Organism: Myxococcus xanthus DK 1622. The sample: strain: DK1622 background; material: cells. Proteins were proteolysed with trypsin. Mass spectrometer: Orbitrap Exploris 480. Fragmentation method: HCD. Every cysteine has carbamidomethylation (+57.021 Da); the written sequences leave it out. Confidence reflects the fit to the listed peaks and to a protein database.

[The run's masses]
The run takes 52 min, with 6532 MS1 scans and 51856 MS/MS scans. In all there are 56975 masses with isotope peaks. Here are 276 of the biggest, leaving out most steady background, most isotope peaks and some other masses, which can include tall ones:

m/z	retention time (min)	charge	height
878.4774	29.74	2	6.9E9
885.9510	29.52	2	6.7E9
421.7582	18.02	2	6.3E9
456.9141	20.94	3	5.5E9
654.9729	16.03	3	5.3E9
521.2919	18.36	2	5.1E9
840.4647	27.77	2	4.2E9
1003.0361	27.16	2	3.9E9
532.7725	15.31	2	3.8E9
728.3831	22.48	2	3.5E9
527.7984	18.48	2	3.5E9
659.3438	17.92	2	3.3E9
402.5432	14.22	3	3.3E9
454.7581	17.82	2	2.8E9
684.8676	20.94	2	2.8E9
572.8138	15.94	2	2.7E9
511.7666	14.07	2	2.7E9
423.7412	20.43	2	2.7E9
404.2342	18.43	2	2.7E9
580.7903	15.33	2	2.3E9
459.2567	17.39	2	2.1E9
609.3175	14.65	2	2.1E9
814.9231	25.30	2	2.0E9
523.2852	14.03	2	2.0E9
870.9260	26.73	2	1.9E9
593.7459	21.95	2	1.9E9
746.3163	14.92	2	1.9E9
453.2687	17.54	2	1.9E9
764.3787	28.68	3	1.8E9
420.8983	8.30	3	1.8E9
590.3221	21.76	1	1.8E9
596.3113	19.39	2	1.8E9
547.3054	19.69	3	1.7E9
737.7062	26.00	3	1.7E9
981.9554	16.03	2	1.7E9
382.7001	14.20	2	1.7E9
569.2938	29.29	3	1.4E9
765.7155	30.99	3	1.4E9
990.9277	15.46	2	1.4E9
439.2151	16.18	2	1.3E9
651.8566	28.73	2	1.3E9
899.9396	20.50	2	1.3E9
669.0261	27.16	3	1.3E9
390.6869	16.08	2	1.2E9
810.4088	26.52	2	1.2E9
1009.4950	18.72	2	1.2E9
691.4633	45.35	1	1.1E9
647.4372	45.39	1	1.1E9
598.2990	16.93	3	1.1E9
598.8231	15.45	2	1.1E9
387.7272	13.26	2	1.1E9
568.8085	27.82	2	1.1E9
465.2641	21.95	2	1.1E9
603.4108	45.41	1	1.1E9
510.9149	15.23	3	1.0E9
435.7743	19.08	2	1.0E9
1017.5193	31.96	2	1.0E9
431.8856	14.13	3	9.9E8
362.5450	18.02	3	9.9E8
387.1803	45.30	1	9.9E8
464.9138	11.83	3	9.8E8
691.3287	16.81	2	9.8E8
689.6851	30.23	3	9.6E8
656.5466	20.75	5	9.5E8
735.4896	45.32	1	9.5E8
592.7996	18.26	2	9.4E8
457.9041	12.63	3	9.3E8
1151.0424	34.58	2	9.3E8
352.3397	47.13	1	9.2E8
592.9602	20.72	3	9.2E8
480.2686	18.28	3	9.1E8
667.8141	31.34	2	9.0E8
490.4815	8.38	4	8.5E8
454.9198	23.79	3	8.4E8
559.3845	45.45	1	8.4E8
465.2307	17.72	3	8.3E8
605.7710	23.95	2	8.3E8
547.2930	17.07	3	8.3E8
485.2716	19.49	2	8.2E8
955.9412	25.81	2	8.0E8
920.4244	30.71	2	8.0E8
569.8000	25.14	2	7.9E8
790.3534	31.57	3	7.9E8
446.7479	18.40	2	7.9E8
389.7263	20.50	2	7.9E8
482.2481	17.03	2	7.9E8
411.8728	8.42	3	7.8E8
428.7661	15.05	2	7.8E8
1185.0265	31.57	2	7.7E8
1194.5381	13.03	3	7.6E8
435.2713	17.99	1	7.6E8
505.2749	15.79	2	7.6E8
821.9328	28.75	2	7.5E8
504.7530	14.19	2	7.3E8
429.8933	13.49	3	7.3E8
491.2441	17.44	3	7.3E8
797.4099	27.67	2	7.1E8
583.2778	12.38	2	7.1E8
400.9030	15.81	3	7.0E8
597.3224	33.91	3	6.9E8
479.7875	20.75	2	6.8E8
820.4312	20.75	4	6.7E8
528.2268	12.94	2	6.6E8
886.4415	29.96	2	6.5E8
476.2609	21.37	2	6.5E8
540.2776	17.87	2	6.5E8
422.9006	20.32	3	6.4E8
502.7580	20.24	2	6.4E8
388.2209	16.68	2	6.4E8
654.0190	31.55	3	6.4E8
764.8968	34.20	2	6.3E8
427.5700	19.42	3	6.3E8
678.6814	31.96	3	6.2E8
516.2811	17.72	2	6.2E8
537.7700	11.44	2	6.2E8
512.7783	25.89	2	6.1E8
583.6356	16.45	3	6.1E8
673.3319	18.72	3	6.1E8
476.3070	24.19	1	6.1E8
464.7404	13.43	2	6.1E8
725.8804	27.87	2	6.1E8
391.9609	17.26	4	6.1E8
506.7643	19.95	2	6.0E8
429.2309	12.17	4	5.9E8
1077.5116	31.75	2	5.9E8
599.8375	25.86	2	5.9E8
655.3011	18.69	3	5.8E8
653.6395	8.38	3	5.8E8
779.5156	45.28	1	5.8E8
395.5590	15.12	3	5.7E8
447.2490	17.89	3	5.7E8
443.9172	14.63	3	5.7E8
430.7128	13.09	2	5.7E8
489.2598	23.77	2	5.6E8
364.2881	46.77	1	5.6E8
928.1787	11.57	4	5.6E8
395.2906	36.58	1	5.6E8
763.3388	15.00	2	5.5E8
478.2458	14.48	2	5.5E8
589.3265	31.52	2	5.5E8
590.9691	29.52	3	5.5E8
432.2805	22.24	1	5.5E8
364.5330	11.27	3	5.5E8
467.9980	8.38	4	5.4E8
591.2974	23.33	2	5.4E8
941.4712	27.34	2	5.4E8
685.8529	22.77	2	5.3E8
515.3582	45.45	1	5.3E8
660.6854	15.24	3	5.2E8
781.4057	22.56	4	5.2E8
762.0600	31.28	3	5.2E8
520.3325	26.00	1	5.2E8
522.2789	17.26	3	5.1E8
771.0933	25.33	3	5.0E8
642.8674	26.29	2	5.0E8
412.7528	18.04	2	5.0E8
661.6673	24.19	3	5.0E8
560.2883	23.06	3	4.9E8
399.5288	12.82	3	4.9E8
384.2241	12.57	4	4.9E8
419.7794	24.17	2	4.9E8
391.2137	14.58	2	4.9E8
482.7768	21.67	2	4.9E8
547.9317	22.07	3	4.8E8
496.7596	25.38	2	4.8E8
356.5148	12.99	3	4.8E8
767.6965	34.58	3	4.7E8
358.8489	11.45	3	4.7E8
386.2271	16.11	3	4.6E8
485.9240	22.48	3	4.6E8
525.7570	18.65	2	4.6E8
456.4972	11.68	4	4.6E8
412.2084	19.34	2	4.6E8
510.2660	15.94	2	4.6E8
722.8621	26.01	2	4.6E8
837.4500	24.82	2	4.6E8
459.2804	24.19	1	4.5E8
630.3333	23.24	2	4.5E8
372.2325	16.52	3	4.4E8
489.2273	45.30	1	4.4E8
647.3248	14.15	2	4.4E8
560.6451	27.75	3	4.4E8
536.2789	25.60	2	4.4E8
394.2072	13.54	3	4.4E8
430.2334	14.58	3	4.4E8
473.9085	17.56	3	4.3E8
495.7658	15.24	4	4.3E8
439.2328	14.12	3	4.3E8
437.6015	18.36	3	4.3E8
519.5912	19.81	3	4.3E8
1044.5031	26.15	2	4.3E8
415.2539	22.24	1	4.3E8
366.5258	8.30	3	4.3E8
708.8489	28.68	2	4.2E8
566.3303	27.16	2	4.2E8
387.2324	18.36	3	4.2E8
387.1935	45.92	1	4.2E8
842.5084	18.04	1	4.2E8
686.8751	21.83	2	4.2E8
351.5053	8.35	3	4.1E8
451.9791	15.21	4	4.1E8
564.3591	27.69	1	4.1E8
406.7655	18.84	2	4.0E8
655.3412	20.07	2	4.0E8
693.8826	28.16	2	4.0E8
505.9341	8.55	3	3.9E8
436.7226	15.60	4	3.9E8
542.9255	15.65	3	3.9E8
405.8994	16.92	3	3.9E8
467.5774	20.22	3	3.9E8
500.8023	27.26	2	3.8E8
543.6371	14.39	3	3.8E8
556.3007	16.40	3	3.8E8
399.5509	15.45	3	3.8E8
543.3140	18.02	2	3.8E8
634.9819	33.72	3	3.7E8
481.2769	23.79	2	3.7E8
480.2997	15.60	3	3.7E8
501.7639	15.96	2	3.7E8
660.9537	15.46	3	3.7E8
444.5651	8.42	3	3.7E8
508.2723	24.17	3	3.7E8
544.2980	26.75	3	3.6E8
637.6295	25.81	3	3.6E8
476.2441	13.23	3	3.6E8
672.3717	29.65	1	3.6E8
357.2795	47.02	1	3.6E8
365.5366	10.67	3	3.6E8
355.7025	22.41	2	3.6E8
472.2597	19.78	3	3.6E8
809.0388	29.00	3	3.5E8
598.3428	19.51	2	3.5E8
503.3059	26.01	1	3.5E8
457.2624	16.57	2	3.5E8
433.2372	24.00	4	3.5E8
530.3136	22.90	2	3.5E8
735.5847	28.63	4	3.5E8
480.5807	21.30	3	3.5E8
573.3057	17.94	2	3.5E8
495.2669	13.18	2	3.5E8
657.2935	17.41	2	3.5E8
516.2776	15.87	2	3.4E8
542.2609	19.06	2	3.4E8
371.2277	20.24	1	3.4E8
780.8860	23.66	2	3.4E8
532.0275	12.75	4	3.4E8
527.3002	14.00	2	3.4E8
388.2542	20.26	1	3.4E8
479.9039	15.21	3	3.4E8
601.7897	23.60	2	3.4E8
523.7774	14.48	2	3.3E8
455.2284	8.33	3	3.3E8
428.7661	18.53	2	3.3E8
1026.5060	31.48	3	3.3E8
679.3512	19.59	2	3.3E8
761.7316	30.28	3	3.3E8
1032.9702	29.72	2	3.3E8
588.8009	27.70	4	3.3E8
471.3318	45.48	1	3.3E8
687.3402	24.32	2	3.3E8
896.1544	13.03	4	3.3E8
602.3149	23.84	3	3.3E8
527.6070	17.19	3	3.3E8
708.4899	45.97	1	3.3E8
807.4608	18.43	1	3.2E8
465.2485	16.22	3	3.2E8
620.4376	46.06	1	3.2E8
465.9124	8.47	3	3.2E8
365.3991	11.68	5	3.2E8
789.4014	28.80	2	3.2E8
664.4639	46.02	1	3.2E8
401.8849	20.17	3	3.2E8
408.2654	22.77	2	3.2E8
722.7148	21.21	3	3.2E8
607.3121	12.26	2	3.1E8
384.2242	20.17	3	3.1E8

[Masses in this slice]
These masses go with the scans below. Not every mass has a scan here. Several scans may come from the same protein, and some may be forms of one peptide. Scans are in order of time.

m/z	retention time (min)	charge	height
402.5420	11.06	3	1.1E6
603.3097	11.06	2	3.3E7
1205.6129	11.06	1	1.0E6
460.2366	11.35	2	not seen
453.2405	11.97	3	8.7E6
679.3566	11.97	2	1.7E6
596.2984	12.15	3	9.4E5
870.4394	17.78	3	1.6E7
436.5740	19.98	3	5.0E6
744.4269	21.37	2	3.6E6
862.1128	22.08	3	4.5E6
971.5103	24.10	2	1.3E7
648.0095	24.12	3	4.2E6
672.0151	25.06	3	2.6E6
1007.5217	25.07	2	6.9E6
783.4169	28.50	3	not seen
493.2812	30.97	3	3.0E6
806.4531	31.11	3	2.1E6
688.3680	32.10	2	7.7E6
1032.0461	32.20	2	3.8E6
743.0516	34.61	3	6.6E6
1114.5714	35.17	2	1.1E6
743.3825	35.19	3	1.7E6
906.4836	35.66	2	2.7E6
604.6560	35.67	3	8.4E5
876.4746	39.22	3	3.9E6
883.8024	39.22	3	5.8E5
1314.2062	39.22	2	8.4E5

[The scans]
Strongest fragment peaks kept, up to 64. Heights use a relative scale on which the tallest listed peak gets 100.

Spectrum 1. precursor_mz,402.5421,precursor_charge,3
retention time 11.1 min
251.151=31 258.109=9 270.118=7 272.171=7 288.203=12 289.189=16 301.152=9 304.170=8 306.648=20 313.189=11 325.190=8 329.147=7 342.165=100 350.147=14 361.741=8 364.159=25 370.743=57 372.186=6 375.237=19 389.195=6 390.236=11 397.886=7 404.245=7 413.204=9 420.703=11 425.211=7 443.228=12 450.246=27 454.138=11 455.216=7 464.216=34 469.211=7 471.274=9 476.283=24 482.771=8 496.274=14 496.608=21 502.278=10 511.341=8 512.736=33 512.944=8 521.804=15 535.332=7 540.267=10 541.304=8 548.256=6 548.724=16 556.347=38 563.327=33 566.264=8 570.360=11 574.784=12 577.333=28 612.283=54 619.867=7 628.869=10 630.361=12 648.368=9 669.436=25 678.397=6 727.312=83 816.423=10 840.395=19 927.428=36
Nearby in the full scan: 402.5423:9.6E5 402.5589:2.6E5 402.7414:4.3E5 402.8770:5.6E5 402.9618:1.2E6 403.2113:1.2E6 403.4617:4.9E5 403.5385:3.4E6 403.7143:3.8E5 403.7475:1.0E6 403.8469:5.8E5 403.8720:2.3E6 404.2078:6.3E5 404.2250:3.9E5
Interpreted peaks:
375.237: y3 +TVR
476.283: y4 +T
577.333: y5 +T
648.368: y6 +A
301.152: b4
372.186: b5 +A
630.361: y6-H2O
816.423: y8-H2O
469.211: b6-H2O
Candidates, best first:
* SAAAADAATTTVR 90%
From: Glycosyl transferase, group 1 (MXAN_2992, Q1D822)
Likely co-fragmented peptide: IAPSIDGGGHER, charge 3, m/z 403.54; its peaks: y6 612.283, y7 727.312, y8 840.395, y9 927.428

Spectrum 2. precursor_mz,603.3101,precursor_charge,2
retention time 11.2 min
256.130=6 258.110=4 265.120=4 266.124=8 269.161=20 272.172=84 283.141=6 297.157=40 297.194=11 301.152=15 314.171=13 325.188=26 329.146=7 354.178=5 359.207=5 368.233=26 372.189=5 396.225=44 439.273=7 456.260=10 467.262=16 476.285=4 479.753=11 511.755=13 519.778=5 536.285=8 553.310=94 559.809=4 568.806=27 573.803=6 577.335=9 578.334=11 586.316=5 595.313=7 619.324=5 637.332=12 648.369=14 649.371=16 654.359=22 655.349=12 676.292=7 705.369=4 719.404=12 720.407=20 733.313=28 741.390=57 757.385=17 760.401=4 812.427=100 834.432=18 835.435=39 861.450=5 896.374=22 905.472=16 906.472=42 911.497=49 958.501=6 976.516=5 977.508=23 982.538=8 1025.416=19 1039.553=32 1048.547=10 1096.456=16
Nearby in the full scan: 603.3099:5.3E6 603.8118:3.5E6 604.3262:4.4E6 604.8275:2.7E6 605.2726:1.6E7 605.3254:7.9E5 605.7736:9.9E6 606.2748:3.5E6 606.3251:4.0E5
Same neutral mass as scan 1, at another charge and at about the same time. The peaks in common include that scan's b4, b5, y4, y5 and y6.
Interpreted peaks:
476.285: y4
577.335: y5 +T
648.369: y6 +A
719.404: y7 +A
834.432: y8 +D
905.472: y9 +A
976.516: y10 +A
301.152: b4
372.189: b5 +A
958.501: y10-H2O
479.753: y10-H2O++
283.141: b4-H2O
354.178: b5-H2O
Candidates, best first:
* SAAAADAATTTVR 90%
From: Glycosyl transferase, group 1 (MXAN_2992, Q1D822)

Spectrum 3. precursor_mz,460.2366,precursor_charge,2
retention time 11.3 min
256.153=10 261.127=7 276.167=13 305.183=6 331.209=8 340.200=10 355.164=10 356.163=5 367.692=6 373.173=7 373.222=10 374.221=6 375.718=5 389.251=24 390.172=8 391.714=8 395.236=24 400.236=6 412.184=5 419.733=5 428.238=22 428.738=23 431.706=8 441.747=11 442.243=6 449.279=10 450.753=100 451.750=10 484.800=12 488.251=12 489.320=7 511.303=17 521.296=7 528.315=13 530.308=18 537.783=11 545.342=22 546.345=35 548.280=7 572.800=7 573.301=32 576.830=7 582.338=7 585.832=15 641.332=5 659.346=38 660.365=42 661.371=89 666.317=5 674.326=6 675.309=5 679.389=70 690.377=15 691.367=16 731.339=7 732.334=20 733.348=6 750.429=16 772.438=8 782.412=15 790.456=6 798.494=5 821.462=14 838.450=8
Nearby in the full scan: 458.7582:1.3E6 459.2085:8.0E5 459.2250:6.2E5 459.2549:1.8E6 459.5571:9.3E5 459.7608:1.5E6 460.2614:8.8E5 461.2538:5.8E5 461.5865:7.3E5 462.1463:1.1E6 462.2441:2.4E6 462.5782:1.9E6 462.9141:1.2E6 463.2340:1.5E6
Interpreted peaks:
530.308: y5
659.346: y6 +E
772.438: y7 +L
261.127: b2 +M(ox)L
390.172: b3 +E
674.326: b6 +GQV
641.332: y6-H2O
428.238: p-CH4SO++
428.738: p-CH4SO++ iso1
Candidates, best first:
* M(ox)LEGQVAR 60%
* M(ox)ELGQVAR 15%
The order of two neighbouring residues is in doubt.

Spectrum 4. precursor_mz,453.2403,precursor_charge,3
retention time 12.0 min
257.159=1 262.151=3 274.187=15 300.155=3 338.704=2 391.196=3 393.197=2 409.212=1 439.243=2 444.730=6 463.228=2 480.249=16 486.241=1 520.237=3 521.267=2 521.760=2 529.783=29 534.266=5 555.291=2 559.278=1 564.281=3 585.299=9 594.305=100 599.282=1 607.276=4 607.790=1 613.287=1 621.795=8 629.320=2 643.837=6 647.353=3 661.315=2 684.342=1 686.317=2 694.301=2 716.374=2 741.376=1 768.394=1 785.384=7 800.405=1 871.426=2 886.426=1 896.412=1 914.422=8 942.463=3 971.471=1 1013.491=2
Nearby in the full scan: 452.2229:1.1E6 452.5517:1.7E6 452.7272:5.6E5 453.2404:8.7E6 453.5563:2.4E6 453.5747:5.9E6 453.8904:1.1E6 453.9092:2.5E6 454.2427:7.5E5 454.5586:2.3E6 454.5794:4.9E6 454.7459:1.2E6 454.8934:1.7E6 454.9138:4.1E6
Interpreted peaks:
274.187: y2 +VR
661.315: y5 +EEE
409.212: y6++ +R
444.730: y7++ +A
480.249: y8++ +A
529.783: y9++ +V
594.305: y10++ +E
643.837: y11++ +V
300.155: b3 +AVE
257.159: y2-NH3
871.426: y7-NH3
942.463: y8-NH3
521.267: y9-NH3++
585.299: y10-H2O++
Candidates, best first:
* AVEVAAREEEVR 99%
From: Glycosyl transferase, group 1 (MXAN_2992, Q1D822)

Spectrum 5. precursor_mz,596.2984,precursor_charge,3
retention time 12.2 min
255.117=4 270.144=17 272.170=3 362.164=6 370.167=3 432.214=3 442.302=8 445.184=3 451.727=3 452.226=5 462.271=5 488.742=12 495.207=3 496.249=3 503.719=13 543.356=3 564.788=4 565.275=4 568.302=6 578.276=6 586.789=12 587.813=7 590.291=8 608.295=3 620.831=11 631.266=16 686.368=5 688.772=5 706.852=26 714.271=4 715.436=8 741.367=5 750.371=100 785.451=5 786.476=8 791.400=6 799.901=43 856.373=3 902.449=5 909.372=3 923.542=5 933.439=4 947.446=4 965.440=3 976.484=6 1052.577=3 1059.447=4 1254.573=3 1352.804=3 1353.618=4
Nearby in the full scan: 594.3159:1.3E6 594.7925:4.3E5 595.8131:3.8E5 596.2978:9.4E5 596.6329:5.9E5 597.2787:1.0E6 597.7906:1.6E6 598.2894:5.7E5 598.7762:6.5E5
Interpreted peaks:
442.302: y4
543.356: y5 +T
715.436: y7 +AT
786.476: y8 +A
923.542: y9 +H
462.271: y9++
1052.577: y10 +E
620.831: y12++ +TS
706.852: y14++ +GD
750.371: y15++ +S
799.901: y16++ +V
432.214: b5
741.367: y15-H2O++
791.400: y16-NH3++
270.144: b3-H2O
590.291: p-H2O+++
Candidates, best first:
* STVSGDTSEHAATTPVVK 99%
From: Glycosyl transferase, group 1 (MXAN_2992, Q1D822)

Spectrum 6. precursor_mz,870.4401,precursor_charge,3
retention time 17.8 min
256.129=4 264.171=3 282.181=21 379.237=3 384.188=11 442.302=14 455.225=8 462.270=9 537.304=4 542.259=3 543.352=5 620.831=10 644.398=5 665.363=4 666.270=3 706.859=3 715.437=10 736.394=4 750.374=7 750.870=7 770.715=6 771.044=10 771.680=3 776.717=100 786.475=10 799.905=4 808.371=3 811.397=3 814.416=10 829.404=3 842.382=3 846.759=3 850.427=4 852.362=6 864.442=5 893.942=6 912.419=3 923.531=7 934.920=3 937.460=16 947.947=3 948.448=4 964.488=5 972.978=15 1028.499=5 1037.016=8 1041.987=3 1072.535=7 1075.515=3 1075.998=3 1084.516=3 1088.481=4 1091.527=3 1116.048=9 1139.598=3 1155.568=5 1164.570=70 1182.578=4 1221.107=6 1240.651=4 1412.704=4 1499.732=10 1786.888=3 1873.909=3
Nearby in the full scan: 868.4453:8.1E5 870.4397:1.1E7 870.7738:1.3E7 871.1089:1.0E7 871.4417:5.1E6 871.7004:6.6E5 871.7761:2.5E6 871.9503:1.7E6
Relative to scan 5, the neutral mass is about 822.43 Da heavier. The peaks in common include scan 5's y7, y8, y9, y9++, y12++, y14++, y15++ and y16++.
Interpreted peaks:
442.302: y4
543.352: y5 +T
644.398: y6 +T
715.437: y7 +A
786.475: y8 +A
923.531: y9 +H
462.270: y9++
1139.598: y11 +SE
1240.651: y12 +T
620.831: y12++
1412.704: y14 +GD
706.859: y14++
1499.732: y15 +S
750.374: y15++
799.905: y16++ +V
850.427: y17++ +T
1786.888: y18 +S
893.942: y18++
1873.909: y19 +S
937.460: y19++
972.978: y20++ +A
1037.016: y21++ +Q
1072.535: y22++ +A
1116.048: y23++ +S
1164.570: y24++ +P
776.717: y24+++
1221.107: y25++ +I
814.416: y25+++
846.759: y26+++ +P
282.181: b3 +API
379.237: b4 +P
537.304: b6 +SA
665.363: b7 +Q
736.394: b8 +A
912.419: b19++
947.947: b20++ +A
1084.516: b23++ +ATT
1182.578: b25++ +PV
1028.499: y21-NH3++
1155.568: y24-H2O++
264.171: b3-H2O
1075.515: b23-H2O++
1075.998: b23-NH3++
864.442: p-H2O+++
256.129: internal-PSA
384.188: internal-PSAQ
455.225: internal-PSAQA
542.259: internal-PSAQAS
750.870: y15++ iso1
948.448: b20++ iso1
Candidates, best first:
* APIPSAQASSTVSGDTSEHAATTPVVK 99%
From: Glycosyl transferase, group 1 (MXAN_2992, Q1D822)

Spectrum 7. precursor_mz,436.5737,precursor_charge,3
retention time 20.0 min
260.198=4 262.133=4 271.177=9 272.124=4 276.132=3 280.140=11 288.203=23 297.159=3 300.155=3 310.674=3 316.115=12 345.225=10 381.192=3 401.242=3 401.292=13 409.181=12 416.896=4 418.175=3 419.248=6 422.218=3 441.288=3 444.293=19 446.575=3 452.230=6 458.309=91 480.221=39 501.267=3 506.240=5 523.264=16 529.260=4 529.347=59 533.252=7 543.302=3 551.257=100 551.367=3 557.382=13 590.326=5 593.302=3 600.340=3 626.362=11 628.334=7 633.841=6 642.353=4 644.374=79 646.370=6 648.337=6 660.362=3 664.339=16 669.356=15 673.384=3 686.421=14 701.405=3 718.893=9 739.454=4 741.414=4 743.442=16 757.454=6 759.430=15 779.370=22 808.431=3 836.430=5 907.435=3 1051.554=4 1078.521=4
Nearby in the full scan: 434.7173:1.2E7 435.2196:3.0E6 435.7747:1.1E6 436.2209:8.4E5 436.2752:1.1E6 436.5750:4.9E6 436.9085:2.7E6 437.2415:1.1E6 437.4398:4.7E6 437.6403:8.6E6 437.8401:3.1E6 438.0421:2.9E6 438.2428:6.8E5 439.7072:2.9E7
Interpreted peaks:
288.203: y2 +IR
401.292: y3 +L
458.309: y4 +G
529.347: y5 +A
644.374: y6 +D
757.454: y7 +L
280.140: b3 +AHA
409.181: b4 +E
480.221: b5 +A
551.257: b6 +A
276.132: b6++
664.339: b7 +L
779.370: b8 +D
907.435: b10 +AG
271.177: y2-NH3
441.288: y4-NH3
626.362: y6-H2O
739.454: y7-H2O
262.133: b3-H2O
533.252: b6-H2O
523.264: a6
272.124: internal-AEA
300.155: internal-ALD
Candidates, best first:
* AHAEAALDAGLIR 99%
From: Glycosyl transferase, group 1 (MXAN_2992, Q1D822)

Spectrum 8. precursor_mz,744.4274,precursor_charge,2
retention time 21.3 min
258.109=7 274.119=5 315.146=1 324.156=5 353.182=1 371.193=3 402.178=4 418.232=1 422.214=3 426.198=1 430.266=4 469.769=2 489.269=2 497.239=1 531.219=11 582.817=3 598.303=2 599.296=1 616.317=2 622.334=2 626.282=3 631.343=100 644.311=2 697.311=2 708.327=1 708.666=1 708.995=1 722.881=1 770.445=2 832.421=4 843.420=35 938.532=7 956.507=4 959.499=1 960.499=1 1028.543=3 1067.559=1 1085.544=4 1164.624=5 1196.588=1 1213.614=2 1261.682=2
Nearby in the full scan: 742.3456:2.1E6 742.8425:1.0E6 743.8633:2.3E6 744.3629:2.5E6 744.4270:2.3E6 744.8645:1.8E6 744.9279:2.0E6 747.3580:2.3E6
Interpreted peaks:
430.266: y4
770.445: y8
938.532: y10 +PA
469.769: y10++
1164.624: y12 +PE
582.817: y12++
1261.682: y13 +P
631.343: y13++
622.334: y13-H2O++
324.156: internal-PPE
Candidates, best first:
* LLPPEPAPTAAPVSK 90%
From: Glycosyl transferase, group 1 (MXAN_2992, Q1D822)

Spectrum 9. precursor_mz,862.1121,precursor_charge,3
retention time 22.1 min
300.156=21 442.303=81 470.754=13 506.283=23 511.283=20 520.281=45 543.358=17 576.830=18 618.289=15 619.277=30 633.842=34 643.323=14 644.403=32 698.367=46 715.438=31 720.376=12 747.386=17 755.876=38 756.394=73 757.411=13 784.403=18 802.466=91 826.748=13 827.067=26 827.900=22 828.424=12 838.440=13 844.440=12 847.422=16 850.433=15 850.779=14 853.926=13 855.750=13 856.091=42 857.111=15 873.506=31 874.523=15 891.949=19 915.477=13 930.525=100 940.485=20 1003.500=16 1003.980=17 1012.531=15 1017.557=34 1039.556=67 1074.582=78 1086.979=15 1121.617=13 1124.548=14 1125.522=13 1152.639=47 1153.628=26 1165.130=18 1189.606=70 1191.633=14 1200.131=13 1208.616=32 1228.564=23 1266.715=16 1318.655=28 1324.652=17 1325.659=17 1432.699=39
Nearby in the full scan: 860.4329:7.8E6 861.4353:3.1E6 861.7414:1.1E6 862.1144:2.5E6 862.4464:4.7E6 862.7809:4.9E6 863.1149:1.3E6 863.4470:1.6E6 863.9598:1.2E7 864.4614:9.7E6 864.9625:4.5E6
Interpreted peaks:
442.303: y4
543.358: y5 +T
644.403: y6 +T
715.438: y7 +A
802.466: y8 +S
873.506: y9 +A
930.525: y10 +G
1017.557: y11 +S
1074.582: y12 +G
1189.606: y13 +D
1318.655: y14 +E
1432.699: y15 +N
1208.616: y25++
838.440: y26+++ +P
643.323: b7
756.394: b8 +L
940.485: b10 +PS
470.754: b10++
1039.556: b11 +V
520.281: b11++
1152.639: b12 +L
576.830: b12++
633.842: b13++ +N
698.367: b14++ +E
755.876: b15++ +D
784.403: b16++ +G
827.900: b17++ +S
891.949: b19++ +GA
511.283: b11-H2O++
847.422: b18-H2O++
300.156: internal-TTP
Candidates, best first:
* APSSSGRLPSVLNEDGSGASATTPVVK 99%
From: Glycosyl transferase, group 1 (MXAN_2992, Q1D822)

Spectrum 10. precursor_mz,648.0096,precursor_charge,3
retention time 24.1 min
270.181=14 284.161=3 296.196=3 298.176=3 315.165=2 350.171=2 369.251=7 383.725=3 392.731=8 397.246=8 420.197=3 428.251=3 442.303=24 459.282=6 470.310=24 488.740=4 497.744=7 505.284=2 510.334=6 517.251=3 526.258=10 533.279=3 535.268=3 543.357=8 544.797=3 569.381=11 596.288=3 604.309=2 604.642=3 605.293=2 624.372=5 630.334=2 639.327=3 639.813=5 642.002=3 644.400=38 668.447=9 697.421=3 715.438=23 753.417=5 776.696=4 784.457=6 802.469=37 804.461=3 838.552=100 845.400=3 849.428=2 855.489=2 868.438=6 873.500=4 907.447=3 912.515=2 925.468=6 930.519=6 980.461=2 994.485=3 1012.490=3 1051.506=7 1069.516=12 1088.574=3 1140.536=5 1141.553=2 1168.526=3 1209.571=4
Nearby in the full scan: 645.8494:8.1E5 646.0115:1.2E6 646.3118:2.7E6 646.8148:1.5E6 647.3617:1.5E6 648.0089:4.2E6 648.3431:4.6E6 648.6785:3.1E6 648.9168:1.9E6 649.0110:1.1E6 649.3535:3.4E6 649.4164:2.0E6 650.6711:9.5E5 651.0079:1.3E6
Relative to scan 9, this peptide measures about 642.31 Da lighter. The peaks in common include that scan's y4, y5, y6, y7, y8, y9 and y10. Moved by the same mass: that scan's b10 to 298.176 (b3 here), b11 to 397.246 (b4 here), b12 to 510.334 (b5 here).
Interpreted peaks:
442.303: y4
543.357: y5 +T
644.400: y6 +T
715.438: y7 +A
802.469: y8 +S
873.500: y9 +A
930.519: y10 +G
298.176: b3 +LPS
397.246: b4 +V
510.334: b5 +L
624.372: b6 +N
753.417: b7 +E
868.438: b8 +D
925.468: b9 +G
1012.490: b10 +S
1069.516: b11 +G
1140.536: b12 +A
697.421: y7-H2O
784.457: y8-H2O
392.731: y8-H2O++
855.489: y9-H2O
428.251: y9-H2O++
912.515: y10-H2O
907.447: b9-H2O
994.485: b10-H2O
1051.506: b11-H2O
1209.571: b13-H2O
270.181: a3
369.251: a4
642.002: p-H2O+++
284.161: internal-PSV
296.196: internal-PVV
Candidates, best first:
* LPSVLNEDGSGASATTPVVK 99%
From: Glycosyl transferase, group 1 (MXAN_2992, Q1D822)

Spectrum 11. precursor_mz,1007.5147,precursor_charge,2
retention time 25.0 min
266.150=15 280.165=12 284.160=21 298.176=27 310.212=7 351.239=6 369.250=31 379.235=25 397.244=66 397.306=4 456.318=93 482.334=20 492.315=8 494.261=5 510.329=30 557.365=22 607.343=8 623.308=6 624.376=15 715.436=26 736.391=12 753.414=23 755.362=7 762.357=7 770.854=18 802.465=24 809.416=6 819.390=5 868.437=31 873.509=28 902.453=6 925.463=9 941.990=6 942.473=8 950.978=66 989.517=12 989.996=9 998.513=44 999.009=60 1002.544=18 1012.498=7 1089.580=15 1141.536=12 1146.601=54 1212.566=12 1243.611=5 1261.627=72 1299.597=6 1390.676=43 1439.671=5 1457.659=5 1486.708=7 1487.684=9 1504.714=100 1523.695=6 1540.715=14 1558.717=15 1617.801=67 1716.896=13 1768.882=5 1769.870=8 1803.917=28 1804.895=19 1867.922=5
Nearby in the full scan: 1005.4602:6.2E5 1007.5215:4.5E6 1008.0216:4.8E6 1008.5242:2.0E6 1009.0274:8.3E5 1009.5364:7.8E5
Interpreted peaks:
456.318: y4
557.365: y5 +T
715.436: y7 +GT
802.465: y8 +S
873.509: y9 +A
1002.544: y10 +E
1089.580: y11 +S
1146.601: y12 +G
1261.627: y13 +D
1390.676: y14 +E
1504.714: y15 +N
1617.801: y16 +L
809.416: y16++
1803.917: y18 +SV
902.453: y18++
950.978: y19++ +P
298.176: b3 +LPS
397.244: b4 +V
510.329: b5 +L
624.376: b6 +N
753.414: b7 +E
868.437: b8 +D
925.463: b9 +G
1012.498: b10 +S
1141.536: b11 +E
1212.566: b12 +A
1299.597: b13 +S
1457.659: b15 +GT
1558.717: b16 +T
1768.882: b18 +PI
1867.922: b19 +V
1243.611: y13-H2O
1486.708: y15-H2O
1487.684: y15-NH3
942.473: y19-NH3++
280.165: b3-H2O
379.235: b4-H2O
492.315: b5-H2O
607.343: b6-NH3
736.391: b7-NH3
1439.671: b15-H2O
1540.715: b16-H2O
369.250: a4
482.334: a5
998.513: p-H2O++
999.009: p-NH3++
266.150: internal-PSV-H2O
284.160: internal-PSV
310.212: internal-PIV
1769.870: b18 iso1
Candidates, best first:
* LPSVLNEDGSEASGTTPIVK 90%
From: Glycosyl transferase, group 1 (MXAN_2992, Q1D822)

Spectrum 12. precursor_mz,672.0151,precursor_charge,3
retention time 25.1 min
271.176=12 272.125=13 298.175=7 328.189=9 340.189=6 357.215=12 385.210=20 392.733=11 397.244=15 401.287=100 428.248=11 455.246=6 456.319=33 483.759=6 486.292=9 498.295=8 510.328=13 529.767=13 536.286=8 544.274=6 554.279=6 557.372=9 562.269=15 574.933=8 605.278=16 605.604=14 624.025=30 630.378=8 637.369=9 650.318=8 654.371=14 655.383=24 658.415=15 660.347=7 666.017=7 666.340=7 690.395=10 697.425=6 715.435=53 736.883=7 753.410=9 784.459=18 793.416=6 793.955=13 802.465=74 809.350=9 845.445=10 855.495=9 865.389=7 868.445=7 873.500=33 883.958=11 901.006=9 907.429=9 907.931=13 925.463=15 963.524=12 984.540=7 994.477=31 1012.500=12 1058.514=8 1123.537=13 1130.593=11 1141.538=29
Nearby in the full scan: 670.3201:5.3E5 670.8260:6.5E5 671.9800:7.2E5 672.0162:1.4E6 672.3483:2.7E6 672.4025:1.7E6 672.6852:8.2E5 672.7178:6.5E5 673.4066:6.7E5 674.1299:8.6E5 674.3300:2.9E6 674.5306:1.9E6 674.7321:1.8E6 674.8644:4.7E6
Same neutral mass as scan 11, in a different charge state and at about the same time. The peaks in common include scan 11's b9, b10, b11, y4, y5, y7, y8 and y9.
Interpreted peaks:
456.319: y4
557.372: y5 +T
658.415: y6 +T
715.435: y7 +G
802.465: y8 +S
873.500: y9 +A
298.175: b3 +LPS
397.244: b4 +V
510.328: b5 +L
753.410: b7 +NE
868.445: b8 +D
925.463: b9 +G
1012.500: b10 +S
1141.538: b11 +E
697.425: y7-H2O
784.459: y8-H2O
392.733: y8-H2O++
855.495: y9-H2O
428.248: y9-H2O++
984.540: y10-H2O
536.286: y11-H2O++
994.477: b10-H2O
1123.537: b11-H2O
666.017: p-H2O+++
666.340: p-NH3+++
Candidates, best first:
* LPSVLNEDGSEASGTTPIVK 99%
From: Glycosyl transferase, group 1 (MXAN_2992, Q1D822)

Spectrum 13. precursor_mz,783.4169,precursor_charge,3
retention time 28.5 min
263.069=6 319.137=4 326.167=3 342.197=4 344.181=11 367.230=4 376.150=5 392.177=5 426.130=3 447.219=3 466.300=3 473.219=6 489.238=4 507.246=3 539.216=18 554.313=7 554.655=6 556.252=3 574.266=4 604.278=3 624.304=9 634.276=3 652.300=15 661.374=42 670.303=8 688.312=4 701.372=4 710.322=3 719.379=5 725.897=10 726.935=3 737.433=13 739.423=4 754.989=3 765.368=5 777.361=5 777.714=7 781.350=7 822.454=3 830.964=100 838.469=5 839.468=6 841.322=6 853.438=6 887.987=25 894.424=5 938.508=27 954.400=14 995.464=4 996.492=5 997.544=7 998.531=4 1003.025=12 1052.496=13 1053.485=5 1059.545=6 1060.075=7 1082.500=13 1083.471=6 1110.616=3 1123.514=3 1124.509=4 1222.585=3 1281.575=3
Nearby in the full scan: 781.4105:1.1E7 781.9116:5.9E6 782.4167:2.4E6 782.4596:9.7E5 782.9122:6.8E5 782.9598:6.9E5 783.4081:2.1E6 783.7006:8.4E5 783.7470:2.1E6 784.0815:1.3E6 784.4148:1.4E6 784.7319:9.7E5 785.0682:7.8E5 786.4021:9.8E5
Interpreted peaks:
661.374: y12++
725.897: y13++ +E
830.964: y15++ +PI
887.987: y16++ +N
938.508: y17++ +T
1003.025: y18++ +E
344.181: b3 +TEL
473.219: b4 +E
574.266: b5 +T
688.312: b6 +N
1110.616: y10-NH3
822.454: y15-NH3++
326.167: b3-H2O
556.252: b5-H2O
670.303: b6-H2O
Candidates, best first:
* TELETNPIEPPVVMGAPLRER 90%
From: Glycosyl transferase, group 1 (MXAN_2992, Q1D822)

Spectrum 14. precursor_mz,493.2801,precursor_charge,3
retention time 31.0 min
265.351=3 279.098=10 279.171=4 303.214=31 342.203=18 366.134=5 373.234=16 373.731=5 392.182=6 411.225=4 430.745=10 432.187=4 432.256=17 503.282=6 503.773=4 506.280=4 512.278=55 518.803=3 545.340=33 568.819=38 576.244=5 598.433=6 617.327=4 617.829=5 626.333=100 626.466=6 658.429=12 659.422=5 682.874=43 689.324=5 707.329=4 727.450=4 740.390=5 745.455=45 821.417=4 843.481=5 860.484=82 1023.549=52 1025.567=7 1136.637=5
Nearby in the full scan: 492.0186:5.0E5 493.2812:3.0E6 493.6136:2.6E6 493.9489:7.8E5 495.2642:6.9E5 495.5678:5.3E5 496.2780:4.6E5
Interpreted peaks:
303.214: y2 +KR
432.256: y3 +E
545.340: y4 +L
658.429: y5 +L
745.455: y6 +S
373.234: y6++
860.484: y7 +D
430.745: y7++
1023.549: y8 +Y
512.278: y8++
1136.637: y9 +L
568.819: y9++
626.333: y10++ +D
682.874: y11++ +L
342.203: b3 +LLD
727.450: y6-H2O
617.327: y10-H2O++
279.098: internal-YD
392.182: internal-DLY
617.829: y10-H2O++ iso1
Candidates, best first:
* LLDLYDSLLEKR 99%
From: Glycosyl transferase, group 1 (MXAN_2992, Q1D822)

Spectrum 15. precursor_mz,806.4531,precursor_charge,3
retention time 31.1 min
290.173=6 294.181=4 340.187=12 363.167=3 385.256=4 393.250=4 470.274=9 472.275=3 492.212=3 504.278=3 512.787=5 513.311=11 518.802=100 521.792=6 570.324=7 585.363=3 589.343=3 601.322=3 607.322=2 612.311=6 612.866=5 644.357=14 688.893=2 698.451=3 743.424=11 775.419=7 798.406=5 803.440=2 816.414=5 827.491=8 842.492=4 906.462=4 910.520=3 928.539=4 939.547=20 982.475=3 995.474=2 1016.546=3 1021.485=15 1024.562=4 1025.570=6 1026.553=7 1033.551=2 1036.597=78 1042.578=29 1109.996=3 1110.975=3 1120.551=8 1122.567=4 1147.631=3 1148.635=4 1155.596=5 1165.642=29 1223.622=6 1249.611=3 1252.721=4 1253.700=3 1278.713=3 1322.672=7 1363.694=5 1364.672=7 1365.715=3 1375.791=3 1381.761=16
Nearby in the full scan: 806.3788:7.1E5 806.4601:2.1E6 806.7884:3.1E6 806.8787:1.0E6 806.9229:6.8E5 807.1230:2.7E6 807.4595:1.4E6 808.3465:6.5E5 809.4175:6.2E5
Interpreted peaks:
385.256: y3 +PLR
513.311: y5 +GA
644.357: y6 +M
743.424: y7 +V
842.492: y8 +V
939.547: y9 +P
470.274: y9++
1036.597: y10 +P
518.802: y10++
1165.642: y11 +E
1278.713: y12 +I
1375.791: y13 +P
585.363: b5
698.451: b6 +L
827.491: b7 +E
928.539: b8 +T
1042.578: b9 +N
521.792: b9++
570.324: b10++ +P
1252.721: b11 +I
1381.761: b12 +E
1147.631: y11-H2O
910.520: b8-H2O
1024.562: b9-H2O
512.787: b9-H2O++
294.181: internal-PPV
340.187: internal-PIE
393.250: internal-PPVV
472.275: internal-IKTE
1148.635: y11-H2O iso1
Candidates, best first:
* LIKTELETNPIEPPVVMGAPLR 99%
From: Glycosyl transferase, group 1 (MXAN_2992, Q1D822)

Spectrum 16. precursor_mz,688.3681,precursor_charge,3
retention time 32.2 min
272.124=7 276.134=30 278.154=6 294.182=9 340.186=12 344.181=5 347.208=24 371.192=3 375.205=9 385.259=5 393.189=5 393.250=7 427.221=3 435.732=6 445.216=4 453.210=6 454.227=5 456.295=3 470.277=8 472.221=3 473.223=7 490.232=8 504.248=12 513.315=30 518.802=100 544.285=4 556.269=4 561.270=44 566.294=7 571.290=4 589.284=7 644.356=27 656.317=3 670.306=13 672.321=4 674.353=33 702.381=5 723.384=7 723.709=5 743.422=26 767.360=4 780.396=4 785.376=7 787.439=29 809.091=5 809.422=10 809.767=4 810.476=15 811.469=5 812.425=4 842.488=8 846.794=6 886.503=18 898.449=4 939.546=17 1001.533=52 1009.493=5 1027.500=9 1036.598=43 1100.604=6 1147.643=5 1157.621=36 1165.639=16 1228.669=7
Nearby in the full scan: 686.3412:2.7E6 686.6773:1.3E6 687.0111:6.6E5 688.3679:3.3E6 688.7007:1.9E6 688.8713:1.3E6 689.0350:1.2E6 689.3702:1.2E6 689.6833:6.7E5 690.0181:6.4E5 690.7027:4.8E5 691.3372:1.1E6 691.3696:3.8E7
Compared with scan 13, the neutral mass is about 285.15 Da lighter. The peaks in common include scan 13's b3 and b4. Moved by the same mass, divided by the ion's charge: scan 13's y12++ to 518.802 (y10++ here).
Interpreted peaks:
385.259: y3 +PLR
456.295: y4 +A
513.315: y5 +G
644.356: y6 +M
743.422: y7 +V
842.488: y8 +V
939.546: y9 +P
470.277: y9++
1036.598: y10 +P
518.802: y10++
1165.639: y11 +E
344.181: b3 +TEL
473.223: b4 +E
785.376: b7 +TNP
898.449: b8 +I
1027.500: b9 +E
1147.643: y11-H2O
556.269: b5-H2O
670.306: b6-H2O
767.360: b7-H2O
1009.493: b9-H2O
294.182: internal-PPV
340.186: internal-PIE
393.250: internal-PPVV
454.227: internal-NPIE
Candidates, best first:
* TELETNPIEPPVVMGAPLR 99%
From: Glycosyl transferase, group 1 (MXAN_2992, Q1D822)
Likely co-fragmented peptide: FAGVDVILGPEMK, charge 2, m/z 688.37; its peaks: b3 276.134, y2 278.154, b4 375.205, b5 490.232, y4 504.248, y5 561.270, y6 674.353, b7 702.381, y7 787.439, y8 886.503, y9 1001.533, y10 1100.604, y11 1157.621, y12 1228.669

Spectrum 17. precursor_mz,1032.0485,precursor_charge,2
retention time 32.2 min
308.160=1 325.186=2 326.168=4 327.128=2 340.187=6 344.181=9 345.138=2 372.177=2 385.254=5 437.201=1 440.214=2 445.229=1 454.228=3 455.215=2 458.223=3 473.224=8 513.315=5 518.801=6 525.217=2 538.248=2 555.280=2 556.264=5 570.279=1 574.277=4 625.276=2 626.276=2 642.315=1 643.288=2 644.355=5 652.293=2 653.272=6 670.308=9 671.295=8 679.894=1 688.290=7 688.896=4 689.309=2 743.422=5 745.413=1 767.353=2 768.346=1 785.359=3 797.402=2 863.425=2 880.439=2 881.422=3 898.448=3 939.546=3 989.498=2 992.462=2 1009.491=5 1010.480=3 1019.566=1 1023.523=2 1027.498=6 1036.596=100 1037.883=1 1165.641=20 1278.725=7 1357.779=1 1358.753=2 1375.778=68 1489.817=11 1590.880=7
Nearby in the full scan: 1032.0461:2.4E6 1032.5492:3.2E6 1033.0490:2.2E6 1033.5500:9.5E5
The same neutral mass as scan 16, in a different charge state and at about the same time. Recurring here: scan 16's y3, y5, y6, y7, y9, y10, y10++ and y11.
Interpreted peaks:
385.254: y3 +PLR
513.315: y5 +GA
644.355: y6 +M
743.422: y7 +V
939.546: y9 +PV
1036.596: y10 +P
518.801: y10++
1165.641: y11 +E
1278.725: y12 +I
1375.778: y13 +P
1489.817: y14 +N
745.413: y14++
1590.880: y15 +T
344.181: b3 +TEL
473.224: b4 +E
574.277: b5 +T
785.359: b7 +NP
898.448: b8 +I
1027.498: b9 +E
1019.566: y10-NH3
1357.779: y13-H2O
1358.753: y13-NH3
326.168: b3-H2O
455.215: b4-H2O
556.264: b5-H2O
670.308: b6-H2O
671.295: b6-NH3
767.353: b7-H2O
768.346: b7-NH3
880.439: b8-H2O
881.422: b8-NH3
1009.491: b9-H2O
445.229: a4
1023.523: p-NH3++
325.186: internal-NPI
327.128: internal-ETN-H2O
340.187: internal-PIE
345.138: internal-ETN
372.177: internal-ELE
454.228: internal-NPIE
458.223: internal-LETN
Candidates, best first:
* TELETNPIEPPVVMGAPLR 99%
From: Glycosyl transferase, group 1 (MXAN_2992, Q1D822)

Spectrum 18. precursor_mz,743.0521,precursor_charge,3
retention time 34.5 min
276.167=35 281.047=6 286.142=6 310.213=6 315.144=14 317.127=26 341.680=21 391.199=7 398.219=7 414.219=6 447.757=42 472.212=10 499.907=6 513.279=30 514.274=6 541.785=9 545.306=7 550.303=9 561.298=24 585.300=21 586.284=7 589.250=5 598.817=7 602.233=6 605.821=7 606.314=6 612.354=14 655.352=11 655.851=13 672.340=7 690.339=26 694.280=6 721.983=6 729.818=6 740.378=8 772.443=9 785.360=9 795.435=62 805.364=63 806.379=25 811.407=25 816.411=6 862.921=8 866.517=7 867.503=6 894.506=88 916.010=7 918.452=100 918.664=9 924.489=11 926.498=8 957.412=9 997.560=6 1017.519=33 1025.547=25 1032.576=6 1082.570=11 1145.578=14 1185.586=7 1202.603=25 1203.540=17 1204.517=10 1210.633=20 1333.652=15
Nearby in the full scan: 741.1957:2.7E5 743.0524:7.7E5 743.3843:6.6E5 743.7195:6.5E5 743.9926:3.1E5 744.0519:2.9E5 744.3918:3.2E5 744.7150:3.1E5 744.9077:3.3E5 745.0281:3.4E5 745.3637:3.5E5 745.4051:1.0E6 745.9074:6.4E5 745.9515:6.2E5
Interpreted peaks:
276.167: y2 +TR
391.199: y3 +D
561.298: y5 +GL
690.339: y6 +E
805.364: y7 +D
918.452: y8 +L
1017.519: y9 +V
1145.578: y10 +Q
1202.603: y11 +G
1333.652: y12 +M
472.212: b4
585.300: b5 +L
341.680: b6++ +P
795.435: b7 +L
398.219: b7++
894.506: b8 +V
447.757: b8++
1025.547: b9 +M
513.279: b9++
1082.570: b10 +G
541.785: b10++
1210.633: b11 +Q
605.821: b11++
655.352: b12++ +V
672.340: y6-H2O
1185.586: y11-NH3
866.517: a8
286.142: internal-GLD
310.213: internal-PLV
317.127: internal-MGQ
655.851: b12++ iso1
Candidates, best first:
* AREDLPLVMGQVLDEGLDTR 99%
From: Glycosyl transferase, group 1 (MXAN_2992, Q1D822)

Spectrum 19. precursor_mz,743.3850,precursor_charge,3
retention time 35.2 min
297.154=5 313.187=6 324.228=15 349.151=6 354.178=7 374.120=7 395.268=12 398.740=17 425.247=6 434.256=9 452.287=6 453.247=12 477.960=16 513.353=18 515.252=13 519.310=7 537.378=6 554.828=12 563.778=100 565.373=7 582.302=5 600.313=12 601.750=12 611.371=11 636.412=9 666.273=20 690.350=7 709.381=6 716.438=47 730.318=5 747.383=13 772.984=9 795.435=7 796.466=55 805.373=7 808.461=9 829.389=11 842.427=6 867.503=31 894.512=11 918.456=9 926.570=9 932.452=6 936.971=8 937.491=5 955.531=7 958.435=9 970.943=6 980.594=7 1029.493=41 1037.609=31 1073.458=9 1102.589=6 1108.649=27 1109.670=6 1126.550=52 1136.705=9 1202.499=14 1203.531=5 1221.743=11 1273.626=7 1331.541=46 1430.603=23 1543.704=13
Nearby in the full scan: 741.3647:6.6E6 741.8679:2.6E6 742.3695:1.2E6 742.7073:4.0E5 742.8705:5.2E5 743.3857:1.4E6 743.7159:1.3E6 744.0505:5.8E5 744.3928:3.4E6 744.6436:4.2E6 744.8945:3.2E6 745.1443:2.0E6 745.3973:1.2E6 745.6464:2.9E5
Interpreted peaks:
932.452: y9
1029.493: y10 +P
515.252: y10++
1126.550: y11 +P
563.778: y11++
1273.626: y12 +F
936.971: y19++
709.381: b8
808.461: b9 +V
955.531: b10 +F
1102.589: b11 +F
297.154: internal-PAGA
313.187: internal-QAL
324.228: internal-LIP
354.178: internal-PAGAG
395.268: internal-LIPA
453.247: internal-PAGAGV
Candidates, best first:
* ELIPAGAGVFFPPGDSQALADR 90%
From: Glycosyl transferase, group 1 (MXAN_2992, Q1D822)

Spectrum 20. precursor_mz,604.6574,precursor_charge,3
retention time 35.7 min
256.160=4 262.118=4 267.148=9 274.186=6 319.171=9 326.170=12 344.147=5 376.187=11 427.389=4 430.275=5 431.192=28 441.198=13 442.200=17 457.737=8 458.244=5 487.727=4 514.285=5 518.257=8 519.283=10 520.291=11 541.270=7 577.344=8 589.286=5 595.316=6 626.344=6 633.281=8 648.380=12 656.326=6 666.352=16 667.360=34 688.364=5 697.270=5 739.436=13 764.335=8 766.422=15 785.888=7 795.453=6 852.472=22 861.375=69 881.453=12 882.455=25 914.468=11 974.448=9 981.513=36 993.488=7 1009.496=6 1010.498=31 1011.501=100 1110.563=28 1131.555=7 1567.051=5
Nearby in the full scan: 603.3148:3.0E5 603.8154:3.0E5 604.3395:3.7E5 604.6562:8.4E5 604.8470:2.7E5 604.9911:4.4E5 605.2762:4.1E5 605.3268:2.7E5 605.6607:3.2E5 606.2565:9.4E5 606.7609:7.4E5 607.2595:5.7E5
Interpreted peaks:
518.257: y4
633.281: y5 +D
764.335: y6 +M
861.375: y7 +P
431.192: y7++
974.448: y8 +L
487.727: y8++
739.436: b8
344.147: internal-DVE
Candidates, best first:
* VLALADVGVLPMDDVER 90%
From: Glycosyl transferase, group 1 (MXAN_2992, Q1D822)

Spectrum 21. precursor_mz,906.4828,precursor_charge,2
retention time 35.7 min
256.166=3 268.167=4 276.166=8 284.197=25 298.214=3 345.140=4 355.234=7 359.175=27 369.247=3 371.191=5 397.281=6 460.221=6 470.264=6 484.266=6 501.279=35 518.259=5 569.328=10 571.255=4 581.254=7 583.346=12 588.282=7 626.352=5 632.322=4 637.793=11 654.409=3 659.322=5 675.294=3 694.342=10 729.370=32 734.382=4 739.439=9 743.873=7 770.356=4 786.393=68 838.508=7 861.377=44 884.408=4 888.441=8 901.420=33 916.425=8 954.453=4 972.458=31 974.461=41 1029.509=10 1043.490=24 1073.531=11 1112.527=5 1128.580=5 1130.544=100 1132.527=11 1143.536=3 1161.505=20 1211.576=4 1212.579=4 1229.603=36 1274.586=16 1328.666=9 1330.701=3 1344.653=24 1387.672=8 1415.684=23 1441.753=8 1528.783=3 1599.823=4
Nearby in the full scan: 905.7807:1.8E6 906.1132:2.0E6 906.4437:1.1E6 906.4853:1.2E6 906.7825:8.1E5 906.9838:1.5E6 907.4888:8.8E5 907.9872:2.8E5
The same neutral mass as scan 20, at another charge and at about the same time. Recurring here: that scan's b8, y4, y7 and y8.
Interpreted peaks:
518.259: y4
861.377: y7 +PMD
974.461: y8 +L
1073.531: y9 +V
1130.544: y10 +G
1229.603: y11 +V
1344.653: y12 +D
1415.684: y13 +A
1528.783: y14 +L
1599.823: y15 +A
284.197: b3 +VLA
397.281: b4 +L
583.346: b6 +AD
739.439: b8 +VG
838.508: b9 +V
1112.527: y10-H2O
1212.579: y11-NH3
256.166: internal-ALA
298.214: internal-LAL
369.247: internal-LALA
371.191: internal-ALAD
Candidates, best first:
* VLALADVGVLPMDDVER 99%
From: Glycosyl transferase, group 1 (MXAN_2992, Q1D822)

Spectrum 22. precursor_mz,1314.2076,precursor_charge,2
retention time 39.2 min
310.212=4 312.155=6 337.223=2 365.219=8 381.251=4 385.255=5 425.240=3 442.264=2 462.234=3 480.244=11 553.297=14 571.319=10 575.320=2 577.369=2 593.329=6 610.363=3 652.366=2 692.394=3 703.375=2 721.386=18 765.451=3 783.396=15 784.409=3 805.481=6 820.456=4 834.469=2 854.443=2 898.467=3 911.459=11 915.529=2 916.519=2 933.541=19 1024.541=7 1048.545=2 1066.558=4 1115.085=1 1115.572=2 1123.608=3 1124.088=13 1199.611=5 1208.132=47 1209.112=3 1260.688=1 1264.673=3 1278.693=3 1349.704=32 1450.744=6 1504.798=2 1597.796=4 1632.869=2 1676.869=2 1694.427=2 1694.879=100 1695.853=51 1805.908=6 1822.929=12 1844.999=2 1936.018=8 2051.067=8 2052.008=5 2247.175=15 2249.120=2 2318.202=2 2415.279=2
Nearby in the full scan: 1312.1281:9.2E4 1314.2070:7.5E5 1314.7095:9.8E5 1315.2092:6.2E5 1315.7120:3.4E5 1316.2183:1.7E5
Interpreted peaks:
385.255: y3 +PLR
571.319: y5 +GE
783.396: y7 +PD
854.443: y8 +A
911.459: y9 +G
1024.541: y10 +L
1123.608: y11 +V
1349.704: y13 +PE
1450.744: y14 +T
1597.796: y15 +F
1694.879: y16 +P
1822.929: y17 +Q
1936.018: y18 +L
2051.067: y19 +D
2247.175: y21 +PV
1124.088: y21++
2318.202: y22 +A
2415.279: y23 +P
1208.132: y23++
1264.673: y24++ +L
310.212: b3 +VLP
381.251: b4 +A
577.369: b6 +PV
692.394: b7 +D
805.481: b8 +L
933.541: b9 +Q
1278.693: b12 +PFT
1504.798: b14 +PE
1844.999: b18
1676.869: y16-H2O
1805.908: y17-NH3
1066.558: y20-H2O++
1115.085: y21-H2O++
1115.572: y21-NH3++
1199.611: y23-NH3++
915.529: b9-H2O
916.519: b9-NH3
1260.688: b12-H2O
312.155: internal-PVD
365.219: internal-PAPV
425.240: internal-PVDL
480.244: internal-PAPVD
553.297: internal-PVDLQ
593.329: internal-PAPVDL
Candidates, best first:
* VLPAPVDLQPFTPEVLGAPDGEPLR 99%
From: Glycosyl transferase, group 1 (MXAN_2992, Q1D822)

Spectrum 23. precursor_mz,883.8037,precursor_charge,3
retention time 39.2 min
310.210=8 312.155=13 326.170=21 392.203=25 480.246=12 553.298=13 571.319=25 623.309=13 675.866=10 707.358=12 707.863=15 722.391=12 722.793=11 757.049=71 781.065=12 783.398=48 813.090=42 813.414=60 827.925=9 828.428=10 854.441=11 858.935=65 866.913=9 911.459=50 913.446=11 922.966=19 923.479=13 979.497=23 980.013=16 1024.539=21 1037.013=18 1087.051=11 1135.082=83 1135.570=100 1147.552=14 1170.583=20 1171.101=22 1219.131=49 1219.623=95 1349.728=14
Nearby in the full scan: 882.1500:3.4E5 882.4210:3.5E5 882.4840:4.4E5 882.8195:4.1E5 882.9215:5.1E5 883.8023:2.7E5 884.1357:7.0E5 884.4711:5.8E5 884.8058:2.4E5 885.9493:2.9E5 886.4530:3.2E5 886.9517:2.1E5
Against scan 22, this peptide measures about 21.99 Da heavier. Shared peaks include scan 22's b3, y5, y7, y8, y9 and y10. Shifted by that mass, divided by the ion's charge: scan 22's y21++ to 1135.082, y23++ to 1219.131.
Interpreted peaks:
571.319: y5
783.398: y7 +PD
392.203: y7++
854.441: y8 +A
911.459: y9 +G
1024.539: y10 +L
858.935: y16++
922.966: y17++ +Q
979.497: y18++ +L
1037.013: y19++ +D
1135.082: y21++ +PV
1170.583: y22++ +A
1219.131: y23++ +P
310.210: b3 +VLP
553.298: y11-H2O++
312.155: internal-PVD
480.246: internal-PAPVD
1219.623: y23++ iso1
Candidates, best first:
* VLPAPVDLQPFTPEVLGAPDGEPLR with a sodium ion in place of a proton (+21.982 Da); the site is not settled 90%
From: Glycosyl transferase, group 1 (MXAN_2992, Q1D822)

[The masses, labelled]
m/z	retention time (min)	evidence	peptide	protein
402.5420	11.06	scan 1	SAAAADAATTTVR	Glycosyl transferase, group 1 (Q1D822)
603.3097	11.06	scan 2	SAAAADAATTTVR	Glycosyl transferase, group 1 (Q1D822)
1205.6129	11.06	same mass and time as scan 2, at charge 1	SAAAADAATTTVR	Glycosyl transferase, group 1 (Q1D822)
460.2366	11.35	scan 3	M(ox)LEGQVAR (uncertain)	-
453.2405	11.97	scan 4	AVEVAAREEEVR	Glycosyl transferase, group 1 (Q1D822)
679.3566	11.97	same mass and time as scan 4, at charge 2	AVEVAAREEEVR	Glycosyl transferase, group 1 (Q1D822)
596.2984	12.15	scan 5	STVSGDTSEHAATTPVVK	Glycosyl transferase, group 1 (Q1D822)
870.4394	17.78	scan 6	APIPSAQASSTVSGDTSEHAATTPVVK	Glycosyl transferase, group 1 (Q1D822)
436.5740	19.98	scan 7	AHAEAALDAGLIR	Glycosyl transferase, group 1 (Q1D822)
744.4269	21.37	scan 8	LLPPEPAPTAAPVSK	Glycosyl transferase, group 1 (Q1D822)
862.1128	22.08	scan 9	APSSSGRLPSVLNEDGSGASATTPVVK	Glycosyl transferase, group 1 (Q1D822)
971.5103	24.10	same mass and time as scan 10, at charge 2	LPSVLNEDGSGASATTPVVK	Glycosyl transferase, group 1 (Q1D822)
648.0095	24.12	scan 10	LPSVLNEDGSGASATTPVVK	Glycosyl transferase, group 1 (Q1D822)
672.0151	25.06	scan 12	LPSVLNEDGSEASGTTPIVK	Glycosyl transferase, group 1 (Q1D822)
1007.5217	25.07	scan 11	LPSVLNEDGSEASGTTPIVK	Glycosyl transferase, group 1 (Q1D822)
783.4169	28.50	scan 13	TELETNPIEPPVVMGAPLRER	Glycosyl transferase, group 1 (Q1D822)
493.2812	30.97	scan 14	LLDLYDSLLEKR	Glycosyl transferase, group 1 (Q1D822)
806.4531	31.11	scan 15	LIKTELETNPIEPPVVMGAPLR	Glycosyl transferase, group 1 (Q1D822)
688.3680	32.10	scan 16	TELETNPIEPPVVMGAPLR	Glycosyl transferase, group 1 (Q1D822)
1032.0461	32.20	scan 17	TELETNPIEPPVVMGAPLR	Glycosyl transferase, group 1 (Q1D822)
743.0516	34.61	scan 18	AREDLPLVMGQVLDEGLDTR	Glycosyl transferase, group 1 (Q1D822)
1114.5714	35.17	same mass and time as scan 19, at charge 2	ELIPAGAGVFFPPGDSQALADR	Glycosyl transferase, group 1 (Q1D822)
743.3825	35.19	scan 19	ELIPAGAGVFFPPGDSQALADR	Glycosyl transferase, group 1 (Q1D822)
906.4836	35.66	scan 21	VLALADVGVLPMDDVER	Glycosyl transferase, group 1 (Q1D822)
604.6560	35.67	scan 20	VLALADVGVLPMDDVER	Glycosyl transferase, group 1 (Q1D822)
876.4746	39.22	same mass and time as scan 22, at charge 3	VLPAPVDLQPFTPEVLGAPDGEPLR	Glycosyl transferase, group 1 (Q1D822)
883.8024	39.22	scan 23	VLPAPVDLQPFTPEVLGAPDGEPLR + a sodium ion in place of a proton (+21.982 Da) (site open)	Glycosyl transferase, group 1 (Q1D822)
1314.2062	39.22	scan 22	VLPAPVDLQPFTPEVLGAPDGEPLR	Glycosyl transferase, group 1 (Q1D822)

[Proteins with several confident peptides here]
- Scans 1, 2, 4, 5, 6, 7, 8, 9, 10, 11, 12, 13, 14, 15, 16, 17, 18, 19, 20, 21, 22 and 23: 17 peptides of Glycosyl transferase, group 1 (MXAN_2992, Q1D822). These scans cover residues 141-165, 184-195, 237-253, 284-305, 325-337, 340-351, 380-394, 411-467, 523-549 and 584-630 of its 1030 residues.